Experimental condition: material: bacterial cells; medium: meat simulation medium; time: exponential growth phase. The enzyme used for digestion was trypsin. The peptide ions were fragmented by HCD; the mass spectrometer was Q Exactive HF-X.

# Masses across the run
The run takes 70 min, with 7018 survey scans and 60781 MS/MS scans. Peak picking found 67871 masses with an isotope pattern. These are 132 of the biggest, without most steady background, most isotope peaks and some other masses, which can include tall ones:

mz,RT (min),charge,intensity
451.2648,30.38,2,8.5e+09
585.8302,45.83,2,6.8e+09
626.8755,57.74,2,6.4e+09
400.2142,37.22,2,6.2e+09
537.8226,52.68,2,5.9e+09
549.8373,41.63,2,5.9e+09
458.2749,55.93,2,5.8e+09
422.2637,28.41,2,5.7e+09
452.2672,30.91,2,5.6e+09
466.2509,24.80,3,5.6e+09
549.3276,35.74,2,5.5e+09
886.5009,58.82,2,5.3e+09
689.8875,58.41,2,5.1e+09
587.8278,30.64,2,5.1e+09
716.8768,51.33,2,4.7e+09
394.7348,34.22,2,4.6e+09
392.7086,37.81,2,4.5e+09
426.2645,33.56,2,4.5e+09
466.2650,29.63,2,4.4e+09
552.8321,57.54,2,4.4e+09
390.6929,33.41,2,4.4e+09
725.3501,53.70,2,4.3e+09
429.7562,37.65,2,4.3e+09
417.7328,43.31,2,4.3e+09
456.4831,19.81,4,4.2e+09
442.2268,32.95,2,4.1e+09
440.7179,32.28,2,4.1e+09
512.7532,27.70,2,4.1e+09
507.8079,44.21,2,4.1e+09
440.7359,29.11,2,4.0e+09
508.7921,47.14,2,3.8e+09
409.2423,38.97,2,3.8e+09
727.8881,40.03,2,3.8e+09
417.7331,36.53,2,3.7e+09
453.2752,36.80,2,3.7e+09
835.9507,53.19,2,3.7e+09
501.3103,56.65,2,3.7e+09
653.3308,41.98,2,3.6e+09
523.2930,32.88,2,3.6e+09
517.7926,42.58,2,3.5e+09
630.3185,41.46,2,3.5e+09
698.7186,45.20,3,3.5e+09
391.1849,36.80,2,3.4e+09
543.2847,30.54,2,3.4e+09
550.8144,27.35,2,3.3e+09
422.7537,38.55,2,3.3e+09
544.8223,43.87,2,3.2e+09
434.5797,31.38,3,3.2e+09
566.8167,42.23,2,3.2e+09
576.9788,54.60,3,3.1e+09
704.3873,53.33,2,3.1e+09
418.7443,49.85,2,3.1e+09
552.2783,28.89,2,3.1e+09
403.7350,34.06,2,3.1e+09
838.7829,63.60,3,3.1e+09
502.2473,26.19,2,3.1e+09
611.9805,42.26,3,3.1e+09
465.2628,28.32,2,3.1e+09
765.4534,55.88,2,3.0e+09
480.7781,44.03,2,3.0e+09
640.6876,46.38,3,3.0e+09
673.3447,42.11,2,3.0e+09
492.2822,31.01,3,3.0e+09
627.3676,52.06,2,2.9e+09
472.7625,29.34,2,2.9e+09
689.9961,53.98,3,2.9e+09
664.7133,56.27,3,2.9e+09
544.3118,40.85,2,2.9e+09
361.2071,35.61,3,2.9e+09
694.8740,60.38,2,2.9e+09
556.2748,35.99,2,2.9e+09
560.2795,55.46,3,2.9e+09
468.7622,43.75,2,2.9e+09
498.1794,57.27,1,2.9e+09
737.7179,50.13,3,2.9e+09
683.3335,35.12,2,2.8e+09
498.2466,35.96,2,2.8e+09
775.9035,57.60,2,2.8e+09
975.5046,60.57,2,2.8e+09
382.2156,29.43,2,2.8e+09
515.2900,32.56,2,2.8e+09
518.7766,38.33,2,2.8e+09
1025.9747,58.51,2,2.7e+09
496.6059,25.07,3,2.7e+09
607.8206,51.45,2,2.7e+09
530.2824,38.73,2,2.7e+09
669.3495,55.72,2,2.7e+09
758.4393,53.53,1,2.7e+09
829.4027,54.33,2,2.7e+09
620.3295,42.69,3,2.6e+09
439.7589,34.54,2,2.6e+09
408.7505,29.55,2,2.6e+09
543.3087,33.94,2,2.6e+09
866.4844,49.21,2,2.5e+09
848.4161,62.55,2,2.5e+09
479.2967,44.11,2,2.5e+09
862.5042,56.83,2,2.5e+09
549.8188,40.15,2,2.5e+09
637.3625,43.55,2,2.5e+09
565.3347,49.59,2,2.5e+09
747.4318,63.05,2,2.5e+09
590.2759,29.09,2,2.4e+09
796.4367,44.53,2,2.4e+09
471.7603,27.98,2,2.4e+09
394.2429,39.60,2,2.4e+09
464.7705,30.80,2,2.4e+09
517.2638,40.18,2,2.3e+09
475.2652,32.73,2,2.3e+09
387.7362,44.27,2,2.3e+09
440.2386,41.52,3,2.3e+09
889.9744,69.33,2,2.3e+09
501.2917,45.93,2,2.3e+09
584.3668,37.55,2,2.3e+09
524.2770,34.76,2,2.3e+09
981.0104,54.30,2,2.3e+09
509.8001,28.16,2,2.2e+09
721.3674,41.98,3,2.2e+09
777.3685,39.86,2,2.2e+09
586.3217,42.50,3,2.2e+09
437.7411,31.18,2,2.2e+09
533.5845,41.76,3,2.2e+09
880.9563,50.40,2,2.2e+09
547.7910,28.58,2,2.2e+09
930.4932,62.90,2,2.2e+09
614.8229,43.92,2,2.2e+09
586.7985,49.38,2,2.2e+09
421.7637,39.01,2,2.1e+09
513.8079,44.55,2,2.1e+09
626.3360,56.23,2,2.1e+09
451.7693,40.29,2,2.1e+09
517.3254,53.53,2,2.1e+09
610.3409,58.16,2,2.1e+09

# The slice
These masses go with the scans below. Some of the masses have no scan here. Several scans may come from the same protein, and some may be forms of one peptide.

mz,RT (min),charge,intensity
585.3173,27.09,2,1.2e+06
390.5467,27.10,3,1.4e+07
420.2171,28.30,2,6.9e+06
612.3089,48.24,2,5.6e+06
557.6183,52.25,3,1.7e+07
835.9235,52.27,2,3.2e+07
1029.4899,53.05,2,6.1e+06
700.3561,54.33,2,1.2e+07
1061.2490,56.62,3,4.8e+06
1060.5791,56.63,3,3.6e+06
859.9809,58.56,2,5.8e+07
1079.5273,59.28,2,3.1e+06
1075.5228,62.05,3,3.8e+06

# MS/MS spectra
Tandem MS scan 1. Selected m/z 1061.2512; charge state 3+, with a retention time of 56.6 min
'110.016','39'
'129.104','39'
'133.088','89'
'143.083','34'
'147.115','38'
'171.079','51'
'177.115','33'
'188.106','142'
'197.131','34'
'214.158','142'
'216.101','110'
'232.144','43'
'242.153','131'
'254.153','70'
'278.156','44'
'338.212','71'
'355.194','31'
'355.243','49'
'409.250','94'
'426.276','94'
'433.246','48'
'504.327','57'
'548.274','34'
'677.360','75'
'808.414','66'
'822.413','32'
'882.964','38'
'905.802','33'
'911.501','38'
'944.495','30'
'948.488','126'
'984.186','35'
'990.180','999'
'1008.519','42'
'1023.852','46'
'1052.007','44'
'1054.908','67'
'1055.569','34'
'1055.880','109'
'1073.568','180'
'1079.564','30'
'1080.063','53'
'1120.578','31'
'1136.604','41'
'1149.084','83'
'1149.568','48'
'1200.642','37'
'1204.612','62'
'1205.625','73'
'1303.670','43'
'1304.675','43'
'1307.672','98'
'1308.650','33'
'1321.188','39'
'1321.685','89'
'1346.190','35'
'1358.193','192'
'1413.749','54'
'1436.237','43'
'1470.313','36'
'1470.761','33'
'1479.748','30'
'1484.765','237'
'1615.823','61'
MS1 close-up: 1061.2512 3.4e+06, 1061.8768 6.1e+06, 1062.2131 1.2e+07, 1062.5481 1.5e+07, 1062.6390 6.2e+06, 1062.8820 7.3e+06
Annotation: {"y1": 147.12, "y4": 433.25, "y5": 548.27, "y8": 911.50, "y11": 1303.67, "y19^2": 1080.06, "y20^2": 1136.60, "y21^2": 1200.64, "y23^2": 1321.69, "y25^2": 1413.75, "b2": 242.15, "b3": 355.24, "b4": 426.28, "y1-18": 129.10, "b3-17": 338.21, "b4-17": 409.25, "a2": 214.16, "p-18^3": 1054.91, "y11 M+1": 1304.68}
Candidates, best first:
1. QIIAINQQLSN[Deamidated]LNAQNITYQHLLDQSAK picked at isotope +1 - 20%
2. QIIAINQQLSNLN[Deamidated]AQNITYQHLLDQSAK picked at isotope +1 - 20%
3. QIIAINQQLSNLNAQNITYQHLLDQSAK picked at isotope +2 - 20%
4. QIIAINQQLSNLNAQN[Deamidated]ITYQHLLDQSAK picked at isotope +1 - 15%
5. none of these - 25%
Either deamidation, or the instrument picked a heavier isotope.
Source protein: PucR family transcriptional regulator ligand-binding domain-containing protein (KII88_07620, A0AB35G0S5), if the peptide is right

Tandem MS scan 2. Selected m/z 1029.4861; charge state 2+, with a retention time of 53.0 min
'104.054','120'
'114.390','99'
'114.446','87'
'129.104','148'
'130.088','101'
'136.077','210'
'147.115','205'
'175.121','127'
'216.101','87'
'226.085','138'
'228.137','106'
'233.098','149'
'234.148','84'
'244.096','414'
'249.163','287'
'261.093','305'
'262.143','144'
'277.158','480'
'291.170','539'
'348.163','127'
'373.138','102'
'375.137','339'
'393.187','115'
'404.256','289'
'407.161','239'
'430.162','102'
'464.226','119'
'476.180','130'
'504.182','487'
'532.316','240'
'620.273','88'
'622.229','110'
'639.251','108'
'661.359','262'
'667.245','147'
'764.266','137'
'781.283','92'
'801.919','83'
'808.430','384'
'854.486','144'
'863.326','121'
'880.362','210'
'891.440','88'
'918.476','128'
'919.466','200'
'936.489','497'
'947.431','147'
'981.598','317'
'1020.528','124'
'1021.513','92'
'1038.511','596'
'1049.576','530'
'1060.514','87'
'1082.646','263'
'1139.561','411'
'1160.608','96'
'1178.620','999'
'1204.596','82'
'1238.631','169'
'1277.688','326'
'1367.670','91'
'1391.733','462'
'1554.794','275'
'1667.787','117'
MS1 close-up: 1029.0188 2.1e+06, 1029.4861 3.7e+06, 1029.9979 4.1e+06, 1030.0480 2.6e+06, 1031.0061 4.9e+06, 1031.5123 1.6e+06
Annotation: {"y1": 147.12, "y2": 234.15, "y3": 291.17, "y4": 404.26, "y5": 532.32, "y6": 661.36, "y7": 808.43, "y8": 936.49, "y9": 1049.58, "y10": 1178.62, "y11": 1277.69, "y12": 1391.73, "y13": 1554.79, "b2": 261.09, "b3": 375.14, "b4": 504.18, "b5": 667.25, "b7": 880.36, "y1-18": 129.10, "y1-17": 130.09, "y8-18": 918.48, "y8-17": 919.47, "y10-18": 1160.61, "b6-17": 764.27, "a2": 233.10, "a5": 639.25, "internal EN-28": 216.10, "internal EN-18": 226.09, "internal EN": 244.10, "internal ENE": 373.14, "internal NEY": 407.16, "imm M": 104.05, "imm Y": 136.08}
Candidates, best first:
1. MENEYNVEIQFEQIGSK - 90%
Source protein: Peptide chain release factor 3 (prfC, A0AB35FXF5)

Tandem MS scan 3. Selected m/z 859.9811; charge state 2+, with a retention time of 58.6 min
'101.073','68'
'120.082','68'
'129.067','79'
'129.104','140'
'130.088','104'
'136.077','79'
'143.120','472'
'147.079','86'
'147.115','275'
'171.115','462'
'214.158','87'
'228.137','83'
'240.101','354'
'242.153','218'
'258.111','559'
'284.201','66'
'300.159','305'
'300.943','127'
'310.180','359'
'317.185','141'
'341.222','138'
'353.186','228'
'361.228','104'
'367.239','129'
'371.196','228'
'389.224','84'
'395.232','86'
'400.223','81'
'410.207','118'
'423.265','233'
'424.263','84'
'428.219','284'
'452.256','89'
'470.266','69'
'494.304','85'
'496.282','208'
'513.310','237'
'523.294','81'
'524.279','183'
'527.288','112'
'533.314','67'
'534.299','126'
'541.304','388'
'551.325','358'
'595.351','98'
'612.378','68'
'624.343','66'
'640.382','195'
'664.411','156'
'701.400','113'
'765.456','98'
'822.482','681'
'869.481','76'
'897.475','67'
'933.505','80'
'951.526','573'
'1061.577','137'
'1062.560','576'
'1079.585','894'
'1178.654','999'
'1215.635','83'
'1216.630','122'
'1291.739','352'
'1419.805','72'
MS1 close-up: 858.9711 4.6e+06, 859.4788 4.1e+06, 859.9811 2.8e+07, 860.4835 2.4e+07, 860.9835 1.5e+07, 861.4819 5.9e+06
Annotation: {"y1": 147.12, "y2": 310.18, "y3": 423.27, "y4": 551.33, "y5": 664.41, "y6": 765.46, "y7": 822.48, "y8": 951.53, "y9": 1079.59, "y10": 1178.65, "y11": 1291.74, "y12": 1419.81, "b2": 171.12, "b3": 300.16, "b4": 428.22, "b5": 541.30, "b8": 897.48, "y1-18": 129.10, "y1-17": 130.09, "y4-18": 533.31, "y4-17": 534.30, "y9-18": 1061.58, "y9-17": 1062.56, "y12-18^2": 701.40, "b4-18": 410.21, "b5-18": 523.29, "b5-17": 524.28, "a2": 143.12, "a4": 400.22, "a5": 513.31, "a8": 869.48, "internal QL-28": 214.16, "internal VQ": 228.14, "internal EQ-18": 240.10, "internal QL": 242.15, "internal EQ": 258.11, "internal QLV": 341.22, "internal IEQ-18": 353.19, "internal IEQ": 371.20, "internal EQLV": 470.27, "imm Q": 101.07, "imm Y": 136.08}
Candidates, best first:
1. GIEQLVQEGTIQLYK - 99%
Source protein: Peptide chain release factor 3 (prfC, A0AB35FXF5)

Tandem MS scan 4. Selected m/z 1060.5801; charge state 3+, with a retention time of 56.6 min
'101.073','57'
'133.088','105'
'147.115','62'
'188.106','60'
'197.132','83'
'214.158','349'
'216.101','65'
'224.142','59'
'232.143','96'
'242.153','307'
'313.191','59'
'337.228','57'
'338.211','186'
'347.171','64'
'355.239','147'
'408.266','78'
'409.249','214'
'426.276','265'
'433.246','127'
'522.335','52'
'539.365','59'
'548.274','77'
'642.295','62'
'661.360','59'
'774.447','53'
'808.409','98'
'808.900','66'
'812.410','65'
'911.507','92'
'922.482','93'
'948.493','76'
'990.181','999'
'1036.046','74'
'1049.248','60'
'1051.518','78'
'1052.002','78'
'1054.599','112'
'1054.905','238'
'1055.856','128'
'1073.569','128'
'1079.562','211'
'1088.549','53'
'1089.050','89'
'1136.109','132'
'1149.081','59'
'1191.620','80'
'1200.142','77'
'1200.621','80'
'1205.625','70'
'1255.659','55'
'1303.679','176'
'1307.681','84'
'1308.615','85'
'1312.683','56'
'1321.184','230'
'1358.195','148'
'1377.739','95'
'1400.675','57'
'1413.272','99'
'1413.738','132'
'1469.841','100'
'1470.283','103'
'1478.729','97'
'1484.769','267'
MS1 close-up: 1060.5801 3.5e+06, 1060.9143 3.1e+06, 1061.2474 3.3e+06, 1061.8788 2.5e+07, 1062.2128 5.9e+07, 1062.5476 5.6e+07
Annotation: {"y1": 147.12, "y4": 433.25, "y5": 548.27, "y6": 661.36, "y7": 774.45, "y8": 911.51, "y11": 1303.68, "y16^2": 922.48, "y18^2": 1036.05, "y19^2": 1079.56, "y20^2": 1136.11, "y21^2": 1200.14, "y23^2": 1321.18, "y24^2": 1377.74, "b2": 242.15, "b3": 355.24, "b4": 426.28, "b5": 539.37, "y21-17^2": 1191.62, "y22-17^2": 1255.66, "y23-17^2": 1312.68, "b2-18": 224.14, "b3-18": 337.23, "b3-17": 338.21, "b4-18": 408.27, "b4-17": 409.25, "b5-17": 522.34, "a1": 101.07, "a2": 214.16, "p-17^3": 1054.91, "internal QS-28": 188.11, "internal QS": 216.10}
Candidates, best first:
1. QIIAINQQLSNLNAQNITYQHLLDQSAK - 99%
Source protein: PucR family transcriptional regulator ligand-binding domain-containing protein (KII88_07620, A0AB35G0S5)

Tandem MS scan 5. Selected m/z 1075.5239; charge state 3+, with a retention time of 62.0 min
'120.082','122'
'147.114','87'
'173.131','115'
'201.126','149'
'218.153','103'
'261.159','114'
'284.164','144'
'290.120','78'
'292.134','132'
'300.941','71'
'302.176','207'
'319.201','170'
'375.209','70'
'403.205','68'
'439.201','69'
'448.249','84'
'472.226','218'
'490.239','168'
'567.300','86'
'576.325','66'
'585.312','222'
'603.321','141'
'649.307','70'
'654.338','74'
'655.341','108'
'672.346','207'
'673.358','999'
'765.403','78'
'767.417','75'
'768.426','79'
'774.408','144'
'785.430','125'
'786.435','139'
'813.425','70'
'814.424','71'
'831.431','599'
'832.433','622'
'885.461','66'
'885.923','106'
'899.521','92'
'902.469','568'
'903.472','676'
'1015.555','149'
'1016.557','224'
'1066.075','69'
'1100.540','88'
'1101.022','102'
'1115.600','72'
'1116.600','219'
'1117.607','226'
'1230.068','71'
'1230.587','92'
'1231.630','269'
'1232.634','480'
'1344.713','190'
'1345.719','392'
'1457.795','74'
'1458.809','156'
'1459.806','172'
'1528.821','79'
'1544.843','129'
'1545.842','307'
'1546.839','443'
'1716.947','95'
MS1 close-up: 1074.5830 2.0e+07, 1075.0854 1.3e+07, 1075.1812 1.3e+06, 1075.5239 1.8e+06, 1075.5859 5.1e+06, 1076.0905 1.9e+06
Annotation: {"y1": 147.11, "y2": 261.16, "y5": 603.32, "y15^2": 885.92, "y20^2": 1100.54, "y22^2": 1230.07, "b3": 292.13, "b4": 439.20, "b7": 765.40, "y5-18": 585.31, "b6-17": 649.31, "imm F": 120.08}
Candidates, best first:
1. SGFFLNVMQGGLSDPAIDNYLHDENIDNK picked at isotope +1 - 90%
Source protein: PucR family transcriptional regulator ligand-binding domain-containing protein (KII88_07620, A0AB35G0S5)

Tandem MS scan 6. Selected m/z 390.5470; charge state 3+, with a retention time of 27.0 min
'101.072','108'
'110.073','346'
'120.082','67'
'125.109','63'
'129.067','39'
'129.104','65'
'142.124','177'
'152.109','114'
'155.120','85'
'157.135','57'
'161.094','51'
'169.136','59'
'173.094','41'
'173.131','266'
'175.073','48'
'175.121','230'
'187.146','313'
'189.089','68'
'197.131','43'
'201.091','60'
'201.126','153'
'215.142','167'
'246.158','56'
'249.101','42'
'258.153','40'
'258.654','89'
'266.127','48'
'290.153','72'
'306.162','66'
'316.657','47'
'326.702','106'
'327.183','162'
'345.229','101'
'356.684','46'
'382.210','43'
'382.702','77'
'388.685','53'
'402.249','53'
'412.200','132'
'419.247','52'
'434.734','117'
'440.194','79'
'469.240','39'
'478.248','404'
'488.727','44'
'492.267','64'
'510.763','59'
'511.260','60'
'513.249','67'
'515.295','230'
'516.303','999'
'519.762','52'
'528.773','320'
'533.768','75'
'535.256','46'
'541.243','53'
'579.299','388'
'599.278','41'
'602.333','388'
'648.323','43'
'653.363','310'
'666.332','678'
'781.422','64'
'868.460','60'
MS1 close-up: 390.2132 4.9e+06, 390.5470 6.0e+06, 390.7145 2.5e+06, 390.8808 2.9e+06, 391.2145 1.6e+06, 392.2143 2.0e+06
Annotation: {"y1": 175.12, "y2": 306.16, "y3": 419.25, "y4": 516.30, "y4^2": 258.65, "y5": 653.36, "y5^2": 327.18, "y6": 781.42, "y7": 868.46, "y7^2": 434.73, "y8^2": 478.25, "y9^2": 528.77, "b2": 215.14, "y6-17^2": 382.70, "y8-18^2": 469.24, "y9-18^2": 519.76, "b2-18": 197.13, "a2": 187.15, "internal TS-28": 161.09, "internal SS": 175.07, "internal TS": 189.09, "internal QH": 266.13, "internal SSQH": 440.19, "imm Q": 101.07, "imm H": 110.07}
Candidates, best first:
1. LTSSQHPIMR - 99%
Source protein: PucR family transcriptional regulator ligand-binding domain-containing protein (KII88_07620, A0AB35G0S5)
Another precursor seems to contribute: ISSM[Oxidation]VAR, 2+, precursor 390.21. Ions: b2 201.13, y2 246.16, y3 345.23, y4 492.27, y5 579.30, y6 666.33

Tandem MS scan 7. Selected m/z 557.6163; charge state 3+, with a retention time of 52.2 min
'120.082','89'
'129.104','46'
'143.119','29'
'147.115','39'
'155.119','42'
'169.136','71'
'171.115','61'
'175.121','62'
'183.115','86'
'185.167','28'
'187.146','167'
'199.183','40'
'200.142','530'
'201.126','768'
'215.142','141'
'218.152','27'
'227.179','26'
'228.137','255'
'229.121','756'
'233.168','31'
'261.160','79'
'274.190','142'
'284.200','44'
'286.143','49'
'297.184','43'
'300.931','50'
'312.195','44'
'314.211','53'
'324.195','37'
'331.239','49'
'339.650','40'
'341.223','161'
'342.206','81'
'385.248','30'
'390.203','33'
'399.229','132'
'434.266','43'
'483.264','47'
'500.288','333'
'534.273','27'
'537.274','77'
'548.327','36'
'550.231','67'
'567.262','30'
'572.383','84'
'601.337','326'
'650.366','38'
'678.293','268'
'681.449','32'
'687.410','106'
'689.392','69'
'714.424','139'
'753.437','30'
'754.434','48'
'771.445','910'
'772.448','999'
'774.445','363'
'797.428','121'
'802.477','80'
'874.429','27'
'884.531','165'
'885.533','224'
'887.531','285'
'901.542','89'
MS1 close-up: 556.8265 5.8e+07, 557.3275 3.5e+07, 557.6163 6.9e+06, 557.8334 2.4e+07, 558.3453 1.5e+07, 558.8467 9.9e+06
Annotation: {"y1": 147.12, "y2": 261.16, "y3": 390.20, "y4": 537.27, "y6": 797.43, "b4": 550.23, "b5": 678.29, "b5^2": 339.65, "y1-18": 129.10, "imm F": 120.08}
Candidates, best first:
1. DRYDQPVFLFENK - 90%
Source protein: Peptide chain release factor 3 (prfC, A0AB35FXF5)
Another precursor seems to contribute: DLIGLTPEVR, 2+, precursor 556.83. Ions: y1 175.12, b2 229.12, y2 274.19, b3 342.21, b4 399.23, y4 500.29, y5 601.34, y6 714.42, y7 771.45, y8 884.53

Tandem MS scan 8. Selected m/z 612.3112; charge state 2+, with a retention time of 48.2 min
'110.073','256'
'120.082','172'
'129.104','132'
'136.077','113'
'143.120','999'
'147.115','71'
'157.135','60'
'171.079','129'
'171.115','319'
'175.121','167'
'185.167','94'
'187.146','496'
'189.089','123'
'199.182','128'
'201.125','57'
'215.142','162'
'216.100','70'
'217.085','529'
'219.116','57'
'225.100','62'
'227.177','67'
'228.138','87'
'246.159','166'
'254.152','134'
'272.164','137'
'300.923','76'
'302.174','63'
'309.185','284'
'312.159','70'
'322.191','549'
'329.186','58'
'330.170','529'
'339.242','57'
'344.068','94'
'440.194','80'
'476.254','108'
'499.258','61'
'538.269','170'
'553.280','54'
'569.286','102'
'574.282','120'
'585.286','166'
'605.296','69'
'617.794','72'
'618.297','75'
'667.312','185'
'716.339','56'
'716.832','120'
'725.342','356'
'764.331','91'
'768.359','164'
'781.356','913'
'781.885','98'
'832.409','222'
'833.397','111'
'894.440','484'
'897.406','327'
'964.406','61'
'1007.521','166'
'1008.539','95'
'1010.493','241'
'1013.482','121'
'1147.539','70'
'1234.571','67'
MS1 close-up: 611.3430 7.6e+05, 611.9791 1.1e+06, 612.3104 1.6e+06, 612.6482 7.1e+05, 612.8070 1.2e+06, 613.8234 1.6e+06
Annotation: {"y1": 175.12, "y2": 322.19, "y4": 538.27, "y5": 667.31, "y6": 781.36, "y7": 894.44, "y8": 1007.52, "b2": 217.09, "b3": 330.17, "y6-17": 764.33, "b3-18": 312.16, "a2": 189.09, "a3": 302.17, "imm F": 120.08}
Candidates, best first:
1. TDLLNETDFR - 90%
Source protein: PucR family transcriptional regulator ligand-binding domain-containing protein (KII88_07620, A0AB35G0S5)
Another precursor seems to contribute: GITINTSHIEYETEAR, 3+, precursor 611.98. Ions: b2 171.12, y2 246.16, b3 272.16, y4 476.25, y5 605.30, y6 768.36, y7 897.41, y8 1010.49

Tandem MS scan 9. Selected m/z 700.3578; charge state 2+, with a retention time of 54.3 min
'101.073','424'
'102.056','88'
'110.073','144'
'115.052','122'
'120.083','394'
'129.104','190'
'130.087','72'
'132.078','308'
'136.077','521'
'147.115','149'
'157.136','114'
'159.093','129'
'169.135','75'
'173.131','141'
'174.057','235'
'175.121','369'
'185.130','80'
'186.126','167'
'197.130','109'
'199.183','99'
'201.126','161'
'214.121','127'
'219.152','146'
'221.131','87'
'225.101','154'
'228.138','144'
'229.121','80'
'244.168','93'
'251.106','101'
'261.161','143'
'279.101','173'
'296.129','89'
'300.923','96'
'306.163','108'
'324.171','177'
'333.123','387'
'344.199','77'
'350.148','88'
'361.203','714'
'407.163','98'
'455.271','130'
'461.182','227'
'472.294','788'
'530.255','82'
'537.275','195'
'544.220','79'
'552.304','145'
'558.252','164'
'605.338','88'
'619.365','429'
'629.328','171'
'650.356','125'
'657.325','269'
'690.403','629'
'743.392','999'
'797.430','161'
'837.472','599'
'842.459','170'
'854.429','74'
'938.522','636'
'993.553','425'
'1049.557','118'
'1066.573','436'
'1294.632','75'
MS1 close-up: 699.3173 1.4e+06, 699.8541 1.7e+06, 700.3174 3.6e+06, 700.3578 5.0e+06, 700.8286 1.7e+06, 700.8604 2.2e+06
Relative to scan 7, this peptide measures about 271.13 Da lighter. Shared peaks include scan 7's y1, y2, y4 and y6. Shifted by that mass: scan 7's b4 to 279.10 (b2 here), b5 to 407.16 (b3 here).
Annotation: {"y1": 147.12, "y2": 261.16, "y4": 537.28, "y5": 650.36, "y6": 797.43, "y8": 993.55, "b2": 279.10, "b3": 407.16, "y1-18": 129.10, "y1-17": 130.09, "y9-18^2": 552.30, "a2": 251.11, "imm Q": 101.07, "imm E": 102.06, "imm F": 120.08, "imm Y": 136.08}
Candidates, best first:
1. YDQPVFLFENK - 99%
Source protein: Peptide chain release factor 3 (prfC, A0AB35FXF5)

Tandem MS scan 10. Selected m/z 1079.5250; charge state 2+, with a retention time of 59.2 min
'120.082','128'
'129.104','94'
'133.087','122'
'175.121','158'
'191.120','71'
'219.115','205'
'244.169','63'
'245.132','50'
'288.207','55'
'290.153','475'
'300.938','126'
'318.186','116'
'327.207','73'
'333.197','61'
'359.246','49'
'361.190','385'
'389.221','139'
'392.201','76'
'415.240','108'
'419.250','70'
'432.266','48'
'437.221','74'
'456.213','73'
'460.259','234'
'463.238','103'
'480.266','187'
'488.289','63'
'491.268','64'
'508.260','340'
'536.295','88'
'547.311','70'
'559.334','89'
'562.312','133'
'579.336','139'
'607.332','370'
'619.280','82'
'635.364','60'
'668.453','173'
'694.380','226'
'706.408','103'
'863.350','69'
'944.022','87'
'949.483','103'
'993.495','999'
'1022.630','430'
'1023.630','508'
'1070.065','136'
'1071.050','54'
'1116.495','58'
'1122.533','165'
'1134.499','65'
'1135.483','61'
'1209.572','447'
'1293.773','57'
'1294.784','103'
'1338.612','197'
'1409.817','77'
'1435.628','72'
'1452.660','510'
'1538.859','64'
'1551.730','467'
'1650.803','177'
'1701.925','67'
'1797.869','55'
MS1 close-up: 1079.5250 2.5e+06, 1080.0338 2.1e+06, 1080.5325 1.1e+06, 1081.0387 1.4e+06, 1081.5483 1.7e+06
Annotation: {"y1": 175.12, "y2": 288.21, "y3": 419.25, "y4": 547.31, "y5": 694.38, "y8": 993.50, "y9": 1122.53, "y10": 1209.57, "y11": 1338.61, "y12": 1452.66, "y13": 1551.73, "y14": 1650.80, "y15": 1797.87, "b2": 219.12, "b3": 290.15, "b4": 361.19, "b5": 508.26, "b6": 607.33, "b7": 706.41, "b9": 949.48, "y12-17": 1435.63, "a2": 191.12, "a4": 333.20, "a5": 480.27, "a6": 579.34, "internal AFV": 318.19, "internal AAFV": 389.22, "internal FAAF": 437.22, "internal FVVN": 460.26, "imm F": 120.08}
Candidates, best first:
1. AFAAFVVNESEPSDFQMLR - 90%
Source protein: PucR family transcriptional regulator ligand-binding domain-containing protein (KII88_07620, A0AB35G0S5)

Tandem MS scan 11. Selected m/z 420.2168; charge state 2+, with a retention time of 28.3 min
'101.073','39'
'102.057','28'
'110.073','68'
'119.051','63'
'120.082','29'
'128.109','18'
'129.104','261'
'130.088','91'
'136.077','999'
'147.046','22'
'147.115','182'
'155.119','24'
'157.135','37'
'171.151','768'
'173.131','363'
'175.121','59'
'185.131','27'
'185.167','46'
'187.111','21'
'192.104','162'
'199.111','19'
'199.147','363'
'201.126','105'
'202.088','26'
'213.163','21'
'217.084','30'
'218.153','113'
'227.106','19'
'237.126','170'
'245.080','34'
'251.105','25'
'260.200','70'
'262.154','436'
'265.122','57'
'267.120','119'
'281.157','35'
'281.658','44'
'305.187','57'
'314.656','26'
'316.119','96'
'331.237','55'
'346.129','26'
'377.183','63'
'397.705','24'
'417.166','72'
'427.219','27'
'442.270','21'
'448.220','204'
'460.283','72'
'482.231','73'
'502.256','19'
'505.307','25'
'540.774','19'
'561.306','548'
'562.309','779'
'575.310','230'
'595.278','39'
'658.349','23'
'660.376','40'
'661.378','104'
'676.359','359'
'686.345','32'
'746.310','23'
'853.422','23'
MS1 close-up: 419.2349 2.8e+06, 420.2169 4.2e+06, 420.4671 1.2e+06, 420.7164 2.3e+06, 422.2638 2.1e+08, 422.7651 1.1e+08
Annotation: {"y1": 147.12, "y2": 260.20, "y3": 331.24, "y4": 460.28, "y5": 575.31, "y6": 676.36, "b2": 265.12, "y1-18": 129.10, "y1-17": 130.09, "y4-18": 442.27, "y6-18": 658.35, "a2": 237.13, "internal DEA": 316.12, "internal TDE": 346.13, "internal TDEA": 417.17, "imm E": 102.06, "imm Y": 136.08}
Candidates, best first:
1. YTDEALK - 50%
2. YTDEAIK - 50%
Mass alone cannot separate the I and L versions.
Source protein: ATP-dependent Clp protease ATP-binding subunit (CKN69_08040, A0A5F0MEA2, Carnobacterium divergens)

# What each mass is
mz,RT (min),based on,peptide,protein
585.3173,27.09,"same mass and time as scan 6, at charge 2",LTSSQHPIMR,PucR family transcriptional regulator ligand-binding domain-containing protein (A0AB35G0S5)
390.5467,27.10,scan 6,LTSSQHPIMR,PucR family transcriptional regulator ligand-binding domain-containing protein (A0AB35G0S5)
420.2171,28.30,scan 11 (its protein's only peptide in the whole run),YTDEALK (I or L uncertain),ATP-dependent Clp protease ATP-binding subunit (A0A5F0MEA2) (rests on one peptide)
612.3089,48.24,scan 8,TDLLNETDFR,PucR family transcriptional regulator ligand-binding domain-containing protein (A0AB35G0S5)
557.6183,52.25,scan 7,DRYDQPVFLFENK,prfC
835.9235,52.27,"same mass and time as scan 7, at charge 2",DRYDQPVFLFENK,prfC
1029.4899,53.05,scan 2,MENEYNVEIQFEQIGSK,prfC
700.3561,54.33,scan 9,YDQPVFLFENK,prfC
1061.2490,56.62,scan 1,QIIAINQQLSN[Deamidated]LNAQNITYQHLLDQSAK picked at isotope +1 (only a guess),"PucR family transcriptional regulator ligand-binding domain-containing protein (A0AB35G0S5), if the peptide is right"
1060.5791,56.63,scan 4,QIIAINQQLSNLNAQNITYQHLLDQSAK,PucR family transcriptional regulator ligand-binding domain-containing protein (A0AB35G0S5)
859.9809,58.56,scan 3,GIEQLVQEGTIQLYK,prfC
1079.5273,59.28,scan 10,AFAAFVVNESEPSDFQMLR,PucR family transcriptional regulator ligand-binding domain-containing protein (A0AB35G0S5)
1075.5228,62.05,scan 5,SGFFLNVMQGGLSDPAIDNYLHDENIDNK picked at isotope +1,PucR family transcriptional regulator ligand-binding domain-containing protein (A0AB35G0S5)

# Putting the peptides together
- Scans 2, 3, 7 and 9: 4 peptides of Peptide chain release factor 3 (prfC, A0AB35FXF5). These scans cover residues 394-408, 432-448 and 472-484 of its 503 residues.
- Scans 4, 5, 6, 8 and 10: 5 peptides of PucR family transcriptional regulator ligand-binding domain-containing protein (KII88_07620, A0AB35G0S5). These scans cover residues 134-161, 232-250, 265-274, 277-305 and 412-421 of its 515 residues. Scan 1 may belong here too.